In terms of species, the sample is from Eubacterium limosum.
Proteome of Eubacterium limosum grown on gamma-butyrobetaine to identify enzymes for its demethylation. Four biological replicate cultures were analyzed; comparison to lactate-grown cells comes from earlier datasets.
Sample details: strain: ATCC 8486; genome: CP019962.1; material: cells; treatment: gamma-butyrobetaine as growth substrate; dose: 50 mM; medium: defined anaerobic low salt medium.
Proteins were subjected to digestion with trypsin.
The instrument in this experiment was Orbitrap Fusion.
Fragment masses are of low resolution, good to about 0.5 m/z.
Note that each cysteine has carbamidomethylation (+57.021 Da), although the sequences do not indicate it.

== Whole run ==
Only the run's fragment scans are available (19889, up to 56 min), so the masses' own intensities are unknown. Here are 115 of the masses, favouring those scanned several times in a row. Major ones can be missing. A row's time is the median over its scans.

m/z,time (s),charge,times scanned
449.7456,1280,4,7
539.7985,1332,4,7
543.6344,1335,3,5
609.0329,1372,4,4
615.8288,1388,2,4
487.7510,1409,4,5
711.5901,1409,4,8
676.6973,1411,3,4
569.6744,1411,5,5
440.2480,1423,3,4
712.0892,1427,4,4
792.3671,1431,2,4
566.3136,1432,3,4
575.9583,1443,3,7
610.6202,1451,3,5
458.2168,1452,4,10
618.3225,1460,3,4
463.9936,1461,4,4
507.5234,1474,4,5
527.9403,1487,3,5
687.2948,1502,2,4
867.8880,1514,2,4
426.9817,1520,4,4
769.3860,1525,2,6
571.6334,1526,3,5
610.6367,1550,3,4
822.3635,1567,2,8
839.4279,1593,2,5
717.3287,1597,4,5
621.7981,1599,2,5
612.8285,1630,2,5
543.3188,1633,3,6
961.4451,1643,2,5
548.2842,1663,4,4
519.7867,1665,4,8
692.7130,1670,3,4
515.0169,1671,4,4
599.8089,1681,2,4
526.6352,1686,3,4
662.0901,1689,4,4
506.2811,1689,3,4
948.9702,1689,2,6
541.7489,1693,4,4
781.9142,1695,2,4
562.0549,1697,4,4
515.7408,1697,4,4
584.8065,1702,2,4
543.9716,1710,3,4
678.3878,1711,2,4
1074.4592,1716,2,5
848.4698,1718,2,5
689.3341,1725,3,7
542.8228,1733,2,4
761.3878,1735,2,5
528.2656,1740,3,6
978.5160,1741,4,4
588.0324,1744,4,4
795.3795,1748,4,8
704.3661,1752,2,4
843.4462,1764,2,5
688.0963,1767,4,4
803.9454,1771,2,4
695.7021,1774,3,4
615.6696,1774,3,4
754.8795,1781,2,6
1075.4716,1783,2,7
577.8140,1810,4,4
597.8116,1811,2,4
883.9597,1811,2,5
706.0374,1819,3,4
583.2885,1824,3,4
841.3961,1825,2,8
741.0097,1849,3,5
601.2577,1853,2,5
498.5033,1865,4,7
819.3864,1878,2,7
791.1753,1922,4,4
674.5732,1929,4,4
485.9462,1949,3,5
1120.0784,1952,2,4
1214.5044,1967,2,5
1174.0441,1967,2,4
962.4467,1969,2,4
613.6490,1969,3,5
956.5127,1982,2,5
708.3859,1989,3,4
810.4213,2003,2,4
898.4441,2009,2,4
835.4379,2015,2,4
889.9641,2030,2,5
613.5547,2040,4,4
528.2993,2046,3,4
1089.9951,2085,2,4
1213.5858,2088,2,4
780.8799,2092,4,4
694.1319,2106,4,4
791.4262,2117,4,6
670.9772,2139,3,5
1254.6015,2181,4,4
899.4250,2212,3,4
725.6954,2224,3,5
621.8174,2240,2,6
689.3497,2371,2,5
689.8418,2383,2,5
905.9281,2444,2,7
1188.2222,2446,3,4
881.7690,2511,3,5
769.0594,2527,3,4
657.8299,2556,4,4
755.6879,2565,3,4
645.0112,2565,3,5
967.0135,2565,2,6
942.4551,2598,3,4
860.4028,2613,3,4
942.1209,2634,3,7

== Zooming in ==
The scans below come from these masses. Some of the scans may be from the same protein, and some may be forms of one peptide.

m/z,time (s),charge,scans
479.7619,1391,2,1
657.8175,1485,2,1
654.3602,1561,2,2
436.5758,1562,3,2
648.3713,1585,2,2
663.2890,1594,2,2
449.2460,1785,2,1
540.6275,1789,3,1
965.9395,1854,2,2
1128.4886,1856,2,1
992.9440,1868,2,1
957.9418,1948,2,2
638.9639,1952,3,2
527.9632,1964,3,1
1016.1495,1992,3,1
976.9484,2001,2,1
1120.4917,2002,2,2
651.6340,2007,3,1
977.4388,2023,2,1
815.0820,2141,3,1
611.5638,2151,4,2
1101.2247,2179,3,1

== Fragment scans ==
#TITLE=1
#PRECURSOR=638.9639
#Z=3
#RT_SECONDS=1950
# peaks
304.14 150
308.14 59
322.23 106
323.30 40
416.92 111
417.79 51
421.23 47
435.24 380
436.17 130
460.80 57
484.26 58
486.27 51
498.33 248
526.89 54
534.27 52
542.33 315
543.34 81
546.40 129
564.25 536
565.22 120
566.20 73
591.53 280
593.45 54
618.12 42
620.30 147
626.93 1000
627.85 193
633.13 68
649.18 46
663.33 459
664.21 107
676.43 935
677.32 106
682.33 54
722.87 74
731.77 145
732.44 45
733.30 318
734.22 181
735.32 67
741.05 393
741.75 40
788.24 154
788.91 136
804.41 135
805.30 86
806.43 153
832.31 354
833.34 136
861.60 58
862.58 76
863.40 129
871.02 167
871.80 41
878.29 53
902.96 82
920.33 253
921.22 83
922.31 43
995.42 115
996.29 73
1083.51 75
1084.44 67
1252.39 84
Candidate: FCPSGAIVYGEAVEMER
Estimated confidence: confident, 99%
Source protein: 4Fe-4S ferredoxin (B2M23_16020, A0AAC9QWD8)
Annotation:
- 626.93: b12++
- 676.43: b13++
- 564.25: y4
- 663.33: y5
- 741.05: b14++
- 435.24: y3
- 832.31: b8
- 733.30: b7
- 542.33: y9++
- 591.53: b11++ or y10++
- 920.33: y8
- 498.33: b9++
- 871.02: b16++
- 806.43: b15++
- 304.14: y2
- 620.30: b6
- 731.77: b14-H2O++
- 833.34: b8 M+1
- 804.41: y15++
- 436.17: y3 M+1
- 863.40: y7
- 565.22: y4 M+1
- 995.42: b9
- 416.92: b8++
- 664.21: y5 M+1
- 1252.39: b12
- 921.22: y8 M+1
- 1083.51: y9
- 996.29: b9 M+1
- 633.13: precursor-H2O+++
- 308.14: b2
- 460.80: y8++
- 526.89: b10++

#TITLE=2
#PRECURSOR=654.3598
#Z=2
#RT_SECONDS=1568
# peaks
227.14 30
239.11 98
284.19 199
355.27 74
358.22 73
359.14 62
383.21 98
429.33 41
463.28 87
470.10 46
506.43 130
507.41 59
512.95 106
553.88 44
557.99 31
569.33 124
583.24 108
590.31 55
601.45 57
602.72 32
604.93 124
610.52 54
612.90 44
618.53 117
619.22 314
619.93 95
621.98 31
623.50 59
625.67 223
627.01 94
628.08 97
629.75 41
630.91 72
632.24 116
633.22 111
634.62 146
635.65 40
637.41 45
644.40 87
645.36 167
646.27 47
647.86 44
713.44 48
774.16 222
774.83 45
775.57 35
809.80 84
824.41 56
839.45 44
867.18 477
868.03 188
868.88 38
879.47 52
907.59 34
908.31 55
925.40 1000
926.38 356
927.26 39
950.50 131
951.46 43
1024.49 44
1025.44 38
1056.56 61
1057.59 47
Candidate: VALVPDHFAPNK
Estimated confidence: confident, 99%
Source protein: 3-isopropylmalate dehydratase large subunit (leuC, A0AAC9QY92)
Annotation:
- 925.40: y8
- 926.38: y8 M+1
- 284.19: b3
- 645.36: precursor-H2O++
- 950.50: b9
- 604.93: y11++
- 569.33: y10++
- 512.95: y9++
- 383.21: b4
- 463.28: y8++ or b5-NH3
- 355.27: a4
- 358.22: y3
- 908.31: y8-NH3
- 879.47: b8
- 713.44: y6
- 1024.49: y9
- 951.46: b9 M+1
- 429.33: y4

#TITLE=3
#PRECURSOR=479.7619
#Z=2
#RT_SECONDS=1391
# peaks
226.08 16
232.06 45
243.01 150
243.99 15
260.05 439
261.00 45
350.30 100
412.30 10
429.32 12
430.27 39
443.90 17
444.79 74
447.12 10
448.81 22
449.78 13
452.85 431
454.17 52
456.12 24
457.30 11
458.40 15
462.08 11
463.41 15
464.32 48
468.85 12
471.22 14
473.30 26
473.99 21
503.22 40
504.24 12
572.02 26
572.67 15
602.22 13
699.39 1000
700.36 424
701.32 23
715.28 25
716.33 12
Candidate: VCPVGAISR
Estimated confidence: confident, 99%
Source protein: 4Fe-4S ferredoxin (B2M23_16020, A0AAC9QWD8)
Annotation:
- 699.39: y7
- 260.05: b2
- 700.36: y7 M+1
- 243.01: b2-NH3 or y5-H2O++
- 350.30: y7++
- 232.06: a2
- 503.22: y5
- 430.27: y8++
- 456.12: b4
- 504.24: y5 M+1

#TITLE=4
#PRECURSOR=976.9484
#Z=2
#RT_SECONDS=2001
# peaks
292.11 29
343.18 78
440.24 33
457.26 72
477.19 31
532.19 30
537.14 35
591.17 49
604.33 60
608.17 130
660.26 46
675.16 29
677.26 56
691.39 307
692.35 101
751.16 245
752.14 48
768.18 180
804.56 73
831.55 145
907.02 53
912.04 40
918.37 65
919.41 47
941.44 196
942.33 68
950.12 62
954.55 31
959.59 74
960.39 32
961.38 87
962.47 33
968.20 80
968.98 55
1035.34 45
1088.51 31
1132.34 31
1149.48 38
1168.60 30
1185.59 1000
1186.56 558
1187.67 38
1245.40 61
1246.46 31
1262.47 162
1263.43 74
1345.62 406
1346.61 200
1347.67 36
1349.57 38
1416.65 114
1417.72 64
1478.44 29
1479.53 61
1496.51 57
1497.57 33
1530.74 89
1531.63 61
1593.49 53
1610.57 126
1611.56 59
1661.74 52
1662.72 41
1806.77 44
Candidate: MCMNACPLGNISFNPVK
Estimated confidence: confident, 99%
Source protein: 4Fe-4S ferredoxin (B2M23_16020, A0AAC9QWD8)
Annotation:
- 1185.59: y11
- 1186.56: y11 M+1
- 1345.62: y12
- 691.39: y6
- 751.16: b6-NH3
- 1346.61: y12 M+1
- 768.18: b6
- 1262.47: b11
- 831.55: y15++
- 608.17: b5
- 1610.57: b14
- 1416.65: y13
- 692.35: y6 M+1
- 1530.74: y14
- 961.38: b8-NH3
- 343.18: y3
- 1263.43: b11 M+1
- 804.56: y7
- 457.26: y4
- 918.37: y8
- 1417.72: y13 M+1
- 1245.40: b11-NH3
- 1479.53: b13-NH3
- 1531.63: y14 M+1
- 604.33: y5
- 1611.56: b14 M+1
- 1496.51: b13
- 1593.49: b14-NH3
- 1661.74: y15
- 591.17: b5-NH3
- 752.14: b6-NH3 M+1
- 919.41: y8 M+1
- 1035.34: b9
- 1806.77: b16
- 1662.72: y15 M+1
- 1149.48: b10
- 1349.57: b12
- 537.14: b4
- 962.47: b8-NH3 M+1
- 1497.57: b13 M+1
- 440.24: y4-NH3
- 1246.46: b11-NH3 M+1
- 1088.51: y10
- 1132.34: b10-NH3
- 1168.60: y11-NH3
- 292.11: b2

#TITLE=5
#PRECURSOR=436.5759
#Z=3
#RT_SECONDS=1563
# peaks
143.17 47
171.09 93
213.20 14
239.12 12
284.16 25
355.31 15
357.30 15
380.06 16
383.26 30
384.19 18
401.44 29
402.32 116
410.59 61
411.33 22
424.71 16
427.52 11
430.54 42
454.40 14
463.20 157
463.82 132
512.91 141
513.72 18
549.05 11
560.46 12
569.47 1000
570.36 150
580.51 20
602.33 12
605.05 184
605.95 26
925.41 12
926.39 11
The same neutral mass as scan 2, at another charge and at about the same time. Shared peaks include scan 2's b3, b4, y8, y9++, y10++ and y11++.
Candidate: VALVPDHFAPNK
Estimated confidence: fairly confident, 90%
Source protein: 3-isopropylmalate dehydratase large subunit (leuC, A0AAC9QY92)
Annotation:
- 569.47: y10++
- 605.05: y11++
- 463.20: y8++
- 512.91: y9++
- 171.09: b2
- 143.17: a2
- 430.54: precursor-H2O+++
- 383.26: b4
- 284.16: b3
- 411.33: y4-H2O
- 925.41: y8

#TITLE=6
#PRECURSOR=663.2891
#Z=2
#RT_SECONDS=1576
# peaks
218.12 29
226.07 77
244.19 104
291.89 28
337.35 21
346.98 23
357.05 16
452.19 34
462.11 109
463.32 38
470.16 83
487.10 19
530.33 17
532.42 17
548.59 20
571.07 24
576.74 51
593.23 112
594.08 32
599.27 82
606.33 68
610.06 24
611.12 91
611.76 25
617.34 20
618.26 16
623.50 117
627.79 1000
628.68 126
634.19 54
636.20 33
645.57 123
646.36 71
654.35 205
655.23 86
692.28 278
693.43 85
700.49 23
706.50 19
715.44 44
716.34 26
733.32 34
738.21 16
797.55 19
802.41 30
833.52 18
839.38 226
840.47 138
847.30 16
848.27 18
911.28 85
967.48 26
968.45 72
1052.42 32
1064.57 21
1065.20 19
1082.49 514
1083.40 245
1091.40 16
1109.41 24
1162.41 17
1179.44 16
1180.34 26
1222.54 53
Candidate: NEN[Deamidated]GAFVMDEAK
Estimated confidence: fairly confident, 85%
Source protein: 4Fe-4S ferredoxin (B2M23_16020, A0AAC9QWD8)
Annotation:
- 1082.49: y10
- 692.28: y6
- 1083.40: y10 M+1
- 839.38: y7
- 654.35: precursor-H2O++
- 840.47: y7 M+1
- 593.23: y5
- 462.11: y4
- 244.19: b2
- 693.43: y6 M+1
- 470.16: b5-NH3
- 226.07: b2-H2O
- 634.19: b6
- 733.32: b7
- 594.08: y5 M+1
- 218.12: y2
- 967.48: y9
- 1064.57: y10-H2O
- 617.34: b6-NH3
- 1162.41: b11-NH3
- 1091.40: b10-NH3
- 1179.44: b11
- 847.30: b8-NH3

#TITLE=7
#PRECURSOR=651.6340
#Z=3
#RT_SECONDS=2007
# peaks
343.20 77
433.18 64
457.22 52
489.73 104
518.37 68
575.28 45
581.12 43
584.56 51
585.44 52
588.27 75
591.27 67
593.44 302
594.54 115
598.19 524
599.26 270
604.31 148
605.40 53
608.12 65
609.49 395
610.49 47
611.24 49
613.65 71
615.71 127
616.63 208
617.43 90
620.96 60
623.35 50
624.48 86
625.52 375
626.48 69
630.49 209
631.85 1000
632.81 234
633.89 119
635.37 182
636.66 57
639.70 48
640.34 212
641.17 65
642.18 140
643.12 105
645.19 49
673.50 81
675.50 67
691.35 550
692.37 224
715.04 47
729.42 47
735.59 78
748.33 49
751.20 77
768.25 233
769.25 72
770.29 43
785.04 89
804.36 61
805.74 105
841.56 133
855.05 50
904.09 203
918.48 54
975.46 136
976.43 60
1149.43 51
The same neutral mass as scan 4, in a different charge state and at about the same time. Recurring here: that scan's b6, b10, y3, y4, y5, y6, y7 and y8.
Candidate: MCMNACPLGNISFNPVK
Estimated confidence: confident, 99%
Source protein: 4Fe-4S ferredoxin (B2M23_16020, A0AAC9QWD8)
Annotation:
- 631.85: b11++
- 691.35: y6
- 593.44: y11++
- 768.25: b6
- 692.37: y6 M+1
- 904.09: b16++
- 604.31: y5
- 975.46: y9
- 805.74: b14++
- 489.73: b8++
- 673.50: y12++
- 343.20: y3
- 751.20: b6-NH3
- 769.25: b6 M+1
- 518.37: b9++
- 675.50: b12++
- 608.12: b5
- 804.36: y7
- 976.43: y9 M+1
- 918.48: y8
- 605.40: y5 M+1
- 457.22: y4
- 1149.43: b10
- 575.28: b10++

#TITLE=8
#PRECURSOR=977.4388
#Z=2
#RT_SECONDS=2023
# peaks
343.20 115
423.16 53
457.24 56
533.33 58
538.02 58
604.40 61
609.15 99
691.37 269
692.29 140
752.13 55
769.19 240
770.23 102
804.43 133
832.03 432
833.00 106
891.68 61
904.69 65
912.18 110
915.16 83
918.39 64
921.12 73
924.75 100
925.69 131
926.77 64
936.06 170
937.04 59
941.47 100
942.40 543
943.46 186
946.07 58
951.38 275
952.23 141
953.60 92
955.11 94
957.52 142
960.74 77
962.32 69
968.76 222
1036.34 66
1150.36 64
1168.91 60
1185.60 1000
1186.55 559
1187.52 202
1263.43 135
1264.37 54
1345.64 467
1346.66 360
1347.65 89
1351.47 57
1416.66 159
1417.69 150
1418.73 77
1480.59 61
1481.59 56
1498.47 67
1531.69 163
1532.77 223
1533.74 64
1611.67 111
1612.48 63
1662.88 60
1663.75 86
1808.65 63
Relative to scan 4, the neutral mass is about 0.98 Da heavier. Recurring here: that scan's y5, y6, y7, y8, y11, y12, y13 and y15++.
Candidate: MCMN[Deamidated]ACPLGNISFNPVK
Estimated confidence: confident, 98%
Source protein: 4Fe-4S ferredoxin (B2M23_16020, A0AAC9QWD8)
Annotation:
- 1185.60: y11
- 1186.55: y11 M+1
- 1345.64: y12
- 832.03: y15++
- 1346.66: y12 M+1
- 691.37: y6
- 769.19: b6
- 1531.69: y14
- 1416.66: y13
- 1417.69: y13 M+1
- 957.52: y9-H2O
- 692.29: y6 M+1
- 1263.43: b11
- 804.43: y7
- 343.20: y3
- 1611.67: b14
- 912.18: y16++
- 770.23: b6 M+1
- 609.15: b5
- 962.32: b8-NH3
- 1036.34: b9
- 1150.36: b10
- 918.39: y8
- 1612.48: b14 M+1
- 1480.59: b13-NH3
- 604.40: y5
- 1662.88: y15
- 538.02: b4
- 1481.59: b13-NH3 M+1
- 457.24: y4
- 752.13: b6-NH3
- 1264.37: b11 M+1
- 423.16: b3

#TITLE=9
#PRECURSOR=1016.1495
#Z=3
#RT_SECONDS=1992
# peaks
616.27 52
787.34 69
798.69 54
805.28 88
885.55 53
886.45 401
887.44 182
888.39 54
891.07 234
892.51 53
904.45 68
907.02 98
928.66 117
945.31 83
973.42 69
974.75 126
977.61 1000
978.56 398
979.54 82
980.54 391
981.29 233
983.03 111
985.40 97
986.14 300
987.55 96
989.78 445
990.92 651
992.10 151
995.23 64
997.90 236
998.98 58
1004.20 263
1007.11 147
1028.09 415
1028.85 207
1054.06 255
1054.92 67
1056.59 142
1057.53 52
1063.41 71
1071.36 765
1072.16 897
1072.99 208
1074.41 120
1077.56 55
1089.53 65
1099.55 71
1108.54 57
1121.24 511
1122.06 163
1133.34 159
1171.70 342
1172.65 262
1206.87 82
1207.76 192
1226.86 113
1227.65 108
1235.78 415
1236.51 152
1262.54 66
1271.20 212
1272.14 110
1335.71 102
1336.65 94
Candidate: DFIEAGATVSTPTCGPCLGGHMGILAAGER selected as M+1
Estimated confidence: fairly confident, 90%
Source protein: 3-isopropylmalate dehydratase large subunit (leuC, A0AAC9QY92)
Annotation:
- 977.61: y19++
- 1071.36: y21++
- 1121.24: y22++
- 1028.09: y20++
- 1235.78: y25++
- 886.45: b9-H2O
- 1171.70: y23++
- 891.07: y27+++
- 1271.20: y26++
- 887.44: b9-H2O M+1
- 1074.41: b11-H2O
- 928.66: y28+++ or y18++
- 1335.71: y27++
- 987.55: b20-H2O++
- 805.28: b8 or y24+++
- 787.34: b8-H2O
- 973.42: b10-H2O
- 904.45: b9
- 798.69: y16++
- 616.27: y6

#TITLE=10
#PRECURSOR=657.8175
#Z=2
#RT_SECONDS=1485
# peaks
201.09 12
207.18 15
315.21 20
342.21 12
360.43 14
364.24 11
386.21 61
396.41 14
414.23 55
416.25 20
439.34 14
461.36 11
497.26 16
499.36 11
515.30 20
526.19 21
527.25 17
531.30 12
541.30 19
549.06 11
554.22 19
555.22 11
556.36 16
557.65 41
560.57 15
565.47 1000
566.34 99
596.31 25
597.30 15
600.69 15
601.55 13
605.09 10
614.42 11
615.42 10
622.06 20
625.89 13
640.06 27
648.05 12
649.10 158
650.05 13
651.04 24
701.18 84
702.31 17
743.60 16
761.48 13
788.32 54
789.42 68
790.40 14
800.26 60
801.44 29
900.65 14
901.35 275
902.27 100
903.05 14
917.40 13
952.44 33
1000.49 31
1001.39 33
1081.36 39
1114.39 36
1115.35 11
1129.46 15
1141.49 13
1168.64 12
Candidate: LSNVTVM[Oxidation]DYEK
Estimated confidence: confident, 99%
Source protein: 4Fe-4S ferredoxin (B2M23_16020, A0AAC9QWD8)
Annotation:
- 901.35: y7
- 649.10: precursor-H2O++
- 902.27: y7 M+1
- 701.18: y5
- 386.21: a4
- 800.26: y6
- 414.23: b4
- 557.65: y9++
- 1114.39: y9
- 1000.49: y8
- 801.44: y6 M+1
- 596.31: b6-H2O
- 515.30: b5
- 702.31: y5 M+1
- 1115.35: y9 M+1

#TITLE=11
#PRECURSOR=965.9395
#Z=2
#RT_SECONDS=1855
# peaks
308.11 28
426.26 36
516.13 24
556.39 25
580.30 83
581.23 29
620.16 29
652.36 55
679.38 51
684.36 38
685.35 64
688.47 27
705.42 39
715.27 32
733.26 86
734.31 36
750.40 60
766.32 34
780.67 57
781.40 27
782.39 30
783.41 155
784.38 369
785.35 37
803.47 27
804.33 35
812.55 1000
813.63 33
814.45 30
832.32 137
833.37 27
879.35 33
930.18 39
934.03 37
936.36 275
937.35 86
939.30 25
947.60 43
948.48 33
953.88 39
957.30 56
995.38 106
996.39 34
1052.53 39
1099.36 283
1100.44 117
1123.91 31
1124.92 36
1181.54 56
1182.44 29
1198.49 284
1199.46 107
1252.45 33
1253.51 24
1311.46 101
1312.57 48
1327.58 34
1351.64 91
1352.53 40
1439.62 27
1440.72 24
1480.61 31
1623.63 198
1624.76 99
Against scan 1, the neutral mass is about 15.99 Da heavier. Shared peaks include scan 1's b2, b6, b7, b8, b9 and b12. Moved by the same mass: that scan's y4 to 580.30, y5 to 679.38, y7 to 879.35, y8 to 936.36, y9 to 1099.36.
Candidate: FCPSGAIVYGEAVEM[Oxidation]ER
Estimated confidence: confident, 99%
Source protein: 4Fe-4S ferredoxin (B2M23_16020, A0AAC9QWD8)
Annotation:
- 812.55: y15++
- 1198.49: y10
- 1099.36: y9
- 936.36: y8
- 1623.63: y15
- 832.32: b8
- 1100.44: y9 M+1
- 1199.46: y10 M+1
- 995.38: b9
- 1311.46: y11
- 1624.76: y15 M+1
- 1351.64: b13
- 937.35: y8 M+1
- 733.26: b7
- 580.30: y4
- 750.40: y6
- 679.38: y5
- 1312.57: y11 M+1
- 1352.53: b13 M+1
- 705.42: a7
- 1052.53: b10
- 734.31: b7 M+1
- 804.33: a8
- 996.39: b9 M+1
- 879.35: y7
- 1252.45: b12
- 715.27: b7-H2O
- 1480.61: b14
- 581.23: y4 M+1
- 620.16: b6
- 308.11: b2
- 1439.62: y13
- 833.37: b8 M+1
- 1253.51: b12 M+1
- 1440.72: y13 M+1

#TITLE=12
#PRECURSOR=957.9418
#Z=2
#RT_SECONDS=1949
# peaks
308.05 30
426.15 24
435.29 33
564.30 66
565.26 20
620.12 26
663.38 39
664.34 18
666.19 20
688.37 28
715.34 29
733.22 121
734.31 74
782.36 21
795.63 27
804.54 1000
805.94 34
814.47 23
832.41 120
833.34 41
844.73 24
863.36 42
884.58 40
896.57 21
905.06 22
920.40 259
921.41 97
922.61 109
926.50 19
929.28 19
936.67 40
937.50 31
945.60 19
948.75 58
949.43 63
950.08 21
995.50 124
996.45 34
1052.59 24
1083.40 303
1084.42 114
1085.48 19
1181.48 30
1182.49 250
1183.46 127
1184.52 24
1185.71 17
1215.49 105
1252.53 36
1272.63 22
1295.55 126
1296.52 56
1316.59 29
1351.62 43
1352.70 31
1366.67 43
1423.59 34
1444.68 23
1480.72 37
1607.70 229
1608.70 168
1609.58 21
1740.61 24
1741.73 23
The same neutral mass as scan 1, at another charge and at about the same time. Shared peaks include scan 1's b12, y3, y4, y5, y7, y8, y9 and y15++.
Candidate: FCPSGAIVYGEAVEMER
Estimated confidence: confident, 99%
Source protein: 4Fe-4S ferredoxin (B2M23_16020, A0AAC9QWD8)
Annotation:
- 804.54: y15++
- 1083.40: y9
- 920.40: y8
- 1182.49: y10
- 1607.70: y15
- 1608.70: y15 M+1
- 1183.46: y10 M+1
- 1295.55: y11
- 995.50: b9
- 733.22: b7
- 832.41: b8
- 1084.42: y9 M+1
- 921.41: y8 M+1
- 734.31: y6
- 564.30: y4
- 1296.52: y11 M+1
- 1351.62: b13
- 1366.67: y12
- 863.36: y7
- 833.34: b8 M+1
- 884.58: y16++
- 663.38: y5
- 1480.72: b14
- 1252.53: b12
- 1423.59: y13
- 996.45: b9 M+1
- 435.29: y3
- 1352.70: b13 M+1
- 1181.48: b11
- 308.05: b2
- 715.34: b7-H2O
- 620.12: b6
- 1740.61: b16
- 1052.59: b10
- 814.47: b8-H2O
- 1741.73: b16 M+1
- 565.26: y4 M+1
- 664.34: y5 M+1

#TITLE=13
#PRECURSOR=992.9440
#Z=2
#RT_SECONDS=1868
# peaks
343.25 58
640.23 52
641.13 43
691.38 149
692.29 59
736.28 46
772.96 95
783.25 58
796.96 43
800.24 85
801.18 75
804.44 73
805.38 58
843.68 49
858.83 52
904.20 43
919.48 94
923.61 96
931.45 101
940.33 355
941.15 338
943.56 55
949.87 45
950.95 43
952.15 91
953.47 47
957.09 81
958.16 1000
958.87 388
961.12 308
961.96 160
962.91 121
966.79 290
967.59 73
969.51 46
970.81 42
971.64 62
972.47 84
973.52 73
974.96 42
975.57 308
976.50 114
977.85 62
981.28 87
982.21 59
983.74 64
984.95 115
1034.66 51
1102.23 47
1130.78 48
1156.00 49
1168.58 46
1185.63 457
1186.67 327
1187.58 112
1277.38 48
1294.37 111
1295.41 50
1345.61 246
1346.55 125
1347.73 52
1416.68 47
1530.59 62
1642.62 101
Against scan 4, the neutral mass is about 31.99 Da heavier. The peaks in common include that scan's y3, y6, y7, y11, y12 and y13. Shifted by that mass: scan 4's b5 to 640.23, b6 to 800.24, b11 to 1294.37, b14 to 1642.62.
Candidate: M[Oxidation]CM[Oxidation]NACPLGNISFNPVK
Estimated confidence: confident, 99%
Source protein: 4Fe-4S ferredoxin (B2M23_16020, A0AAC9QWD8)
Annotation:
- 1185.63: y11
- 1186.67: y11 M+1
- 975.57: y9
- 1345.61: y12
- 691.38: y6
- 1346.55: y12 M+1
- 976.50: y9 M+1
- 1294.37: b11
- 1642.62: b14
- 919.48: y16++
- 800.24: b6
- 804.44: y7
- 692.29: y6 M+1
- 343.25: y3
- 783.25: b6-NH3
- 640.23: b5
- 1295.41: b11 M+1
- 1277.38: b11-NH3
- 1416.68: y13
- 1168.58: y11-NH3

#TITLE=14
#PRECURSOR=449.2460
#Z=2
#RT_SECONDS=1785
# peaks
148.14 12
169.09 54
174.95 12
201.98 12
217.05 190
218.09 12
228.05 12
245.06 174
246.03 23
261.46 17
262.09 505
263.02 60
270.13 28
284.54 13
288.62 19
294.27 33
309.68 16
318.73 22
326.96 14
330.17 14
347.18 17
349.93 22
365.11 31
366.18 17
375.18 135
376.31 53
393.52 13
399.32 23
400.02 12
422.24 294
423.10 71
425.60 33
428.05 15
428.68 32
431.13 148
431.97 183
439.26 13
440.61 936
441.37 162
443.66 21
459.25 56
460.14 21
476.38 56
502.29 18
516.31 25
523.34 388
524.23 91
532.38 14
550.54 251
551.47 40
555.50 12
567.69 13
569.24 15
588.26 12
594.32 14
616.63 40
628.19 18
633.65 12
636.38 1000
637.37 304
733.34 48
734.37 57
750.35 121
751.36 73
Candidate: FNLTGAFK
Estimated confidence: confident, 99%
Source protein: 3-isopropylmalate dehydratase large subunit (leuC, A0AAC9QY92)
Annotation:
- 636.38: y6
- 440.61: precursor-H2O++
- 262.09: b2
- 523.34: y5
- 637.37: y6 M+1
- 422.24: y4
- 245.06: b2-NH3
- 375.18: b3
- 750.35: y7
- 524.23: y5 M+1
- 751.36: b7
- 423.10: y4 M+1
- 734.37: b7-NH3
- 459.25: b4-NH3
- 476.38: b4
- 294.27: y2
- 365.11: y3
- 516.31: b5-NH3
- 318.73: y6++
- 460.14: b4-NH3 M+1

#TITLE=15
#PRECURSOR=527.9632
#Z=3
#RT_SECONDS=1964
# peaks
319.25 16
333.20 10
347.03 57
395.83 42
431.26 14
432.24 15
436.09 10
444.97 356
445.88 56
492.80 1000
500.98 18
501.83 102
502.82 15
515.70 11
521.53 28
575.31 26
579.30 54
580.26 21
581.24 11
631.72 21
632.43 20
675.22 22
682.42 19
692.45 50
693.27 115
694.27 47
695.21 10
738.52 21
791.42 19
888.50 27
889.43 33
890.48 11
Candidate: EHSPELPVIFLTAK selected as M+1
Estimated confidence: confident, 99%
Source protein: Stage 0 sporulation protein A homolog (B2M23_15575, A0AAC9QWG0)
Annotation:
- 444.97: y8++
- 693.27: b6
- 579.30: y5
- 692.45: y6
- 694.27: b6 M+1
- 395.83: b7++
- 889.43: b8
- 888.50: y8
- 575.31: b10++
- 675.22: b6-H2O
- 631.72: b11++
- 791.42: y7
- 890.48: b8 M+1

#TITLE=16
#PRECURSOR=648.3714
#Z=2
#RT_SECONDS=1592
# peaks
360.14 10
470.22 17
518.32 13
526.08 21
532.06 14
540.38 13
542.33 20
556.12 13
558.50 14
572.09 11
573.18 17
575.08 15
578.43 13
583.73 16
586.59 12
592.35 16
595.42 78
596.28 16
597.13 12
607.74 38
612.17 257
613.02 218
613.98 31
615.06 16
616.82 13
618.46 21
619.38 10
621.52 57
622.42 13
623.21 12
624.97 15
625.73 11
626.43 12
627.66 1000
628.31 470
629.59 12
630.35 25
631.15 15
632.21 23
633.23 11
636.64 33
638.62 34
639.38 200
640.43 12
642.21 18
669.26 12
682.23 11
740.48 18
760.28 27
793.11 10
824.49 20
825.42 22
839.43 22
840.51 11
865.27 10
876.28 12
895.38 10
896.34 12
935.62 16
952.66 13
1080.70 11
Candidate: TNQIVTILHEK
Estimated confidence: fairly confident, 90%
Source protein: KOW domain-containing RNA-binding protein (B2M23_06465, A0A0U3E614)
Annotation:
- 621.52: y5-H2O
- 839.43: y7
- 526.08: y4
- 622.42: y5-H2O M+1
- 840.51: y7 M+1

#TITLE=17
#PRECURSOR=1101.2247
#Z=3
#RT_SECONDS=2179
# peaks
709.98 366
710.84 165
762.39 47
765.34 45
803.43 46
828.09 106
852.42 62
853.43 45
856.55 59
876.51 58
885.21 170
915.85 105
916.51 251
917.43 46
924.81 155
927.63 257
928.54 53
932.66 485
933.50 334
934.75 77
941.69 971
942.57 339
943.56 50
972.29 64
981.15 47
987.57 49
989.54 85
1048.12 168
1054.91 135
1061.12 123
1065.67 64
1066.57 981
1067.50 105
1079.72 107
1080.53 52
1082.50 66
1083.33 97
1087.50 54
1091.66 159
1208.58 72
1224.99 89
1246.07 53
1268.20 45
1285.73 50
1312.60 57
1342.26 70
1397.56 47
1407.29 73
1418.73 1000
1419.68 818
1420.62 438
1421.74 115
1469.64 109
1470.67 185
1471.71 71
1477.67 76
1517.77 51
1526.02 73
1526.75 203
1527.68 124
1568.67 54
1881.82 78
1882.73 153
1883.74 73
Candidate: NAQGDLYATGHDLIGQGGIPLENISFEAAVTK selected as M+2
Estimated confidence: tentative, 55%
Next best: NAQGDLYATGHDLIGQ[Deamidated]GGIPLENISFEAAVTK selected as M+1 (doubtful, 15%); NAQGDLYATGHDLIGQGGIPLEN[Deamidated]ISFEAAVTK selected as M+1 (doubtful, 15%); N[Deamidated]AQGDLYATGHDLIGQGGIPLENISFEAAVTK selected as M+1 (doubtful, 10%)
A deamidated peptide is hard to tell from a heavier isotope of the unmodified one.
Source protein: asparaginase (B2M23_01855, A0AAC9QR54)
Annotation, assuming the first:
- 1418.73: y13
- 941.69: b19++
- 1419.68: y13 M+1
- 932.66: b19-H2O++
- 709.98: y13++
- 1526.75: b15 or b30++
- 885.21: b18++
- 1469.64: b14
- 1079.72: y10
- 828.09: b16++
- 915.85: y18++
- 1224.99: b24++
- 1881.82: b19
- 1208.58: y11
- 852.42: y8
- 856.55: b17++
- 1080.53: y10 M+1
- 1517.77: b30-H2O++
- 762.39: b7
- 981.15: b20-H2O++
- 1268.20: b25++
- 765.34: y7

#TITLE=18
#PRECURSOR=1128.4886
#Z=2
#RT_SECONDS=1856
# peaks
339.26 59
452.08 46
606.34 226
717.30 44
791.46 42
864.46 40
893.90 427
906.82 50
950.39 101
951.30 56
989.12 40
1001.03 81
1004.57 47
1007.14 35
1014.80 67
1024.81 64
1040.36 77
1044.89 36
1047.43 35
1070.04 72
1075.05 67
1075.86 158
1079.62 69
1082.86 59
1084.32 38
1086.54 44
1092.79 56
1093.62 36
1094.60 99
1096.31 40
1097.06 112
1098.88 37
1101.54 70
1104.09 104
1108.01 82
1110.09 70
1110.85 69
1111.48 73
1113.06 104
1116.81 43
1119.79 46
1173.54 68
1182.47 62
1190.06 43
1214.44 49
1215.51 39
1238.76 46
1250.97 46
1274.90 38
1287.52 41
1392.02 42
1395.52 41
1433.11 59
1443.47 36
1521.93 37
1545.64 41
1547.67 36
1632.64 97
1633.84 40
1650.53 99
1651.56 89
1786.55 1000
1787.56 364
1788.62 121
Candidate: AAITIPVM[Oxidation]CMQCEEPACMK
Estimated confidence: fairly confident, 95%
Source protein: 4Fe-4S ferredoxin (B2M23_16020, A0AAC9QWD8)
Annotation:
- 1786.55: y14
- 893.90: y14++
- 1787.56: y14 M+1
- 606.34: y5
- 950.39: y15++
- 1650.53: b14
- 1632.64: b14-H2O
- 1651.56: b14 M+1
- 1001.03: y16++
- 339.26: b4-H2O
- 1214.44: b11-H2O
- 452.08: b5-H2O
- 717.30: y6-H2O
- 1086.54: b10-H2O
- 864.46: y7
- 1443.47: y11

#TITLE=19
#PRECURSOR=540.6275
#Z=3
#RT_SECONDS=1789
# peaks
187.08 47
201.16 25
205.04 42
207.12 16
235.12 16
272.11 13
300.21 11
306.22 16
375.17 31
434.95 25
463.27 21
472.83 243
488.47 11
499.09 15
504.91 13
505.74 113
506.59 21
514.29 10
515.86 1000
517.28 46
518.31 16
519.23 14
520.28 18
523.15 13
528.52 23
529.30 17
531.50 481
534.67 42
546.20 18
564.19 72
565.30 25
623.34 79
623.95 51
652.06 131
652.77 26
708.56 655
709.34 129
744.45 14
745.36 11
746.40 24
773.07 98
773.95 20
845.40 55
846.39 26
Candidate: KAIADQLKDVYGLEG
Estimated confidence: confident, 99%
Source protein: 4Fe-4S ferredoxin (B2M23_16020, A0AAC9QWD8)
Annotation:
- 515.86: b14+++
- 708.56: b13++
- 472.83: b13+++
- 652.06: b12++
- 773.07: b14++
- 623.34: b11++
- 187.08: y2-H2O
- 205.04: y2
- 375.17: y4
- 746.40: y14++

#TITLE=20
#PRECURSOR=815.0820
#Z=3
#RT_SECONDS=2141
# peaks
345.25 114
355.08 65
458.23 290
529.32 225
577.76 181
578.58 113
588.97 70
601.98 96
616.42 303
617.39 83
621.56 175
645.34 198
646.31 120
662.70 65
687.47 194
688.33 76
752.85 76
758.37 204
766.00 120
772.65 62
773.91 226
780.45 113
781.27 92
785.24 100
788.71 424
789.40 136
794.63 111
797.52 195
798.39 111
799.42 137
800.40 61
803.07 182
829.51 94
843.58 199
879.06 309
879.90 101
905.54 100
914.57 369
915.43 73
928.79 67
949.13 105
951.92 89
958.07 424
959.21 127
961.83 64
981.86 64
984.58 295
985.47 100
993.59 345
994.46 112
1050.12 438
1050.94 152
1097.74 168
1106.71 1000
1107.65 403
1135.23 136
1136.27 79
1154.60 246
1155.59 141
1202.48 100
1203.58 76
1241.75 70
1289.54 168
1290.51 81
Candidate: MGHVDSEVYLASPEVAAASAILGR
Estimated confidence: confident, 99%
Source protein: 3-isopropylmalate dehydratase large subunit (leuC, A0AAC9QY92)
Annotation:
- 1106.71: b22++
- 1050.12: b21++
- 958.07: b19++
- 914.57: b18++
- 993.59: b20++
- 879.06: b17++
- 616.42: y6
- 984.58: b20-H2O++
- 458.23: y4
- 1154.60: y12
- 529.32: y5
- 758.37: y8
- 843.58: b16++
- 645.34: b12++
- 687.47: y7
- 577.76: y12++
- 621.56: y13++
- 1097.74: b22-H2O++
- 1289.54: b12
- 1155.59: y12 M+1
- 1135.23: b23++
- 345.25: y3
- 949.13: b19-H2O++
- 1202.48: b11
- 905.54: b18-H2O++
- 601.98: b11++
- 829.51: y9
- 617.39: y6 M+1
- 1290.51: b12 M+1
- 688.33: y7 M+1
- 1203.58: b11 M+1
- 1241.75: y13

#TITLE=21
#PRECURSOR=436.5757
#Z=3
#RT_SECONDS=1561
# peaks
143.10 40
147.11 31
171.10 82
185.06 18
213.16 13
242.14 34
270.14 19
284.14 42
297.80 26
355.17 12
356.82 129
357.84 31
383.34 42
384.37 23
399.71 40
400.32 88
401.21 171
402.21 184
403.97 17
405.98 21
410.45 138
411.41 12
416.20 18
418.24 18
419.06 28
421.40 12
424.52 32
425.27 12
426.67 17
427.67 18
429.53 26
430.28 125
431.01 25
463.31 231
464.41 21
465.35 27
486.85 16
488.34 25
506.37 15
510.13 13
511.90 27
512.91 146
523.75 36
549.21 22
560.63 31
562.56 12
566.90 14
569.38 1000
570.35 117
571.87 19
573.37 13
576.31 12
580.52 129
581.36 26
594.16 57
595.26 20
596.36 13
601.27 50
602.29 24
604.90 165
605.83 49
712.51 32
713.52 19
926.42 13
The same neutral mass as scan 2, at another charge and at about the same time. The peaks in common include scan 2's b3, b4, y9++, y10++ and y11++.
Candidate: VALVPDHFAPNK
Estimated confidence: confident, 99%
Source protein: 3-isopropylmalate dehydratase large subunit (leuC, A0AAC9QY92)
Annotation:
- 569.38: y10++
- 463.31: y8++
- 604.90: y11++
- 512.91: y9++
- 171.10: b2
- 284.14: b3
- 383.34: b4
- 143.10: a2
- 147.11: y1

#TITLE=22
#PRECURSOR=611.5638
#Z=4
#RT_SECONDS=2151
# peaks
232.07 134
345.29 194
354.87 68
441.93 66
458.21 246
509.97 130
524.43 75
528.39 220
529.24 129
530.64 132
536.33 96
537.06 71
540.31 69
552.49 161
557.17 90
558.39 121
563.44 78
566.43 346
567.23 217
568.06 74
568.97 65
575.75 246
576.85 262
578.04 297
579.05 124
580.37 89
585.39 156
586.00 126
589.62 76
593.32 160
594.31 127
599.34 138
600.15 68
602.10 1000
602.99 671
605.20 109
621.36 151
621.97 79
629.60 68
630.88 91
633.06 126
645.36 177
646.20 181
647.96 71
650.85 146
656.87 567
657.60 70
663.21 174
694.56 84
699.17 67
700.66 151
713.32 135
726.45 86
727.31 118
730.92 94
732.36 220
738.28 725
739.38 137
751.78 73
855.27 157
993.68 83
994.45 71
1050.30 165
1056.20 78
Same neutral mass as scan 20, at another charge and at about the same time. Shared peaks include scan 20's b11++, b12++, b20++, y3, y4, y12++ and y13++.
Candidate: MGHVDSEVYLASPEVAAASAILGR
Estimated confidence: fairly confident, 90%
Source protein: 3-isopropylmalate dehydratase large subunit (leuC, A0AAC9QY92)
Annotation:
- 602.10: b11++
- 738.28: b7-H2O
- 656.87: y14++
- 566.43: b10++
- 578.04: y12++
- 458.21: y4
- 345.29: y3
- 645.36: b12++
- 855.27: b8
- 621.36: y13++
- 739.38: b7-H2O M+1
- 713.32: y15++
- 232.07: y2
- 509.97: b9++
- 993.68: b20++
- 647.96: y14-H2O++
- 540.31: b5

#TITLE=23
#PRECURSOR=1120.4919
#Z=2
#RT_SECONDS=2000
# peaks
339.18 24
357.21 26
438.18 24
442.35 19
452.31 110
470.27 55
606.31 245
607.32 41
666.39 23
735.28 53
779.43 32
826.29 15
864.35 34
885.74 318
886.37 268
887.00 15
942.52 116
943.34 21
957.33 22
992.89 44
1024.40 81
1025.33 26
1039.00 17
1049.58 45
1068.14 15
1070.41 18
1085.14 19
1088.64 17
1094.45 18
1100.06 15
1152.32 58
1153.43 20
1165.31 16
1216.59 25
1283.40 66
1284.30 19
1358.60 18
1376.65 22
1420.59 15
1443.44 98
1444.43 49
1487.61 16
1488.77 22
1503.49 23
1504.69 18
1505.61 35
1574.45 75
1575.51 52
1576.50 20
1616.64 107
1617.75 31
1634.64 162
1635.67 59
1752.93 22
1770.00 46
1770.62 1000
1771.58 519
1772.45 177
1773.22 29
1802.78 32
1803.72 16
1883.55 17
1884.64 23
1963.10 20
Compared with scan 18, the neutral mass is about 15.99 Da lighter. Recurring here: scan 18's y5, y7 and y11. Moved by the same mass, divided by the ion's charge: scan 18's b14 to 1634.64, y14 to 1770.62, y14++ to 885.74, y15++ to 942.52, y16++ to 992.89.
Candidate: AAITIPVMCMQCEEPACMK
Estimated confidence: confident, 99%
Source protein: 4Fe-4S ferredoxin (B2M23_16020, A0AAC9QWD8)
Annotation:
- 1770.62: y14
- 1771.58: y14 M+1
- 885.74: y14++
- 606.31: y5
- 1634.64: b14
- 942.52: y15++
- 452.31: b5-H2O
- 1616.64: b14-H2O
- 1443.44: y11
- 1024.40: y8
- 1574.45: y12
- 1283.40: y10
- 1635.67: b14 M+1
- 1152.32: y9
- 470.27: b5
- 735.28: y6
- 1575.51: y12 M+1
- 1444.43: y11 M+1
- 1049.58: y17++
- 992.89: y16++
- 607.32: y5 M+1
- 1505.61: b13
- 864.35: y7
- 1802.78: b16
- 779.43: b8-H2O
- 1025.33: y8 M+1
- 357.21: b4
- 1216.59: b11
- 438.18: y3
- 339.18: b4-H2O
- 666.39: b7
- 957.33: b9
- 1376.65: b12
- 1153.43: y9 M+1
- 1284.30: y10 M+1
- 1358.60: b12-H2O
- 1487.61: b13-H2O
- 1803.72: b16 M+1

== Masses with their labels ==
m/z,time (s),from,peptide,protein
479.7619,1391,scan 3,VCPVGAISR,4Fe-4S ferredoxin (A0AAC9QWD8)
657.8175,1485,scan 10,LSNVTVM[Oxidation]DYEK,4Fe-4S ferredoxin (A0AAC9QWD8)
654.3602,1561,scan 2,VALVPDHFAPNK,leuC
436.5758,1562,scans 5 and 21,VALVPDHFAPNK,leuC
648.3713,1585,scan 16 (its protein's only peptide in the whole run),TNQIVTILHEK,KOW domain-containing RNA-binding protein (A0A0U3E614) (rests on one peptide)
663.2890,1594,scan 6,NEN[Deamidated]GAFVMDEAK,4Fe-4S ferredoxin (A0AAC9QWD8)
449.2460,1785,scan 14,FNLTGAFK,leuC
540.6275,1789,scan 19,KAIADQLKDVYGLEG,4Fe-4S ferredoxin (A0AAC9QWD8)
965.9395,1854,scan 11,FCPSGAIVYGEAVEM[Oxidation]ER,4Fe-4S ferredoxin (A0AAC9QWD8)
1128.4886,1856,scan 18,AAITIPVM[Oxidation]CMQCEEPACMK,4Fe-4S ferredoxin (A0AAC9QWD8)
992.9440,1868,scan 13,M[Oxidation]CM[Oxidation]NACPLGNISFNPVK,4Fe-4S ferredoxin (A0AAC9QWD8)
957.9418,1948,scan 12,FCPSGAIVYGEAVEMER,4Fe-4S ferredoxin (A0AAC9QWD8)
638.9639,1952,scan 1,FCPSGAIVYGEAVEMER,4Fe-4S ferredoxin (A0AAC9QWD8)
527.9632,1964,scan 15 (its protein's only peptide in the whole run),EHSPELPVIFLTAK selected as M+1,Stage 0 sporulation protein A homolog (A0AAC9QWG0) (rests on one peptide)
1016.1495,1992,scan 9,DFIEAGATVSTPTCGPCLGGHMGILAAGER selected as M+1,leuC
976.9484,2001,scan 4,MCMNACPLGNISFNPVK,4Fe-4S ferredoxin (A0AAC9QWD8)
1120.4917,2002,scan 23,AAITIPVMCMQCEEPACMK,4Fe-4S ferredoxin (A0AAC9QWD8)
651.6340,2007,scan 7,MCMNACPLGNISFNPVK,4Fe-4S ferredoxin (A0AAC9QWD8)
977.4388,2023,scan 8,MCMN[Deamidated]ACPLGNISFNPVK,4Fe-4S ferredoxin (A0AAC9QWD8)
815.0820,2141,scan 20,MGHVDSEVYLASPEVAAASAILGR,leuC
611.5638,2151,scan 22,MGHVDSEVYLASPEVAAASAILGR,leuC
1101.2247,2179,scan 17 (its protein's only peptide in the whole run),NAQGDLYATGHDLIGQGGIPLENISFEAAVTK selected as M+2 (uncertain),asparaginase (A0AAC9QR54) (rests on one peptide)

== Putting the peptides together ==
- Scans 1, 3, 4, 6, 7, 8, 10, 11, 12, 13, 18, 19 and 23: 7 peptides of 4Fe-4S ferredoxin (B2M23_16020, A0AAC9QWD8). These scans cover residues 34-84, 90-106, 124-140 and 142-156 of its 156 residues.
- Scans 2, 5, 9, 14, 20, 21 and 22: 4 peptides of 3-isopropylmalate dehydratase large subunit (leuC, A0AAC9QY92). These scans cover residues 60-71, 163-170, 348-377 and 390-413 of its 420 residues.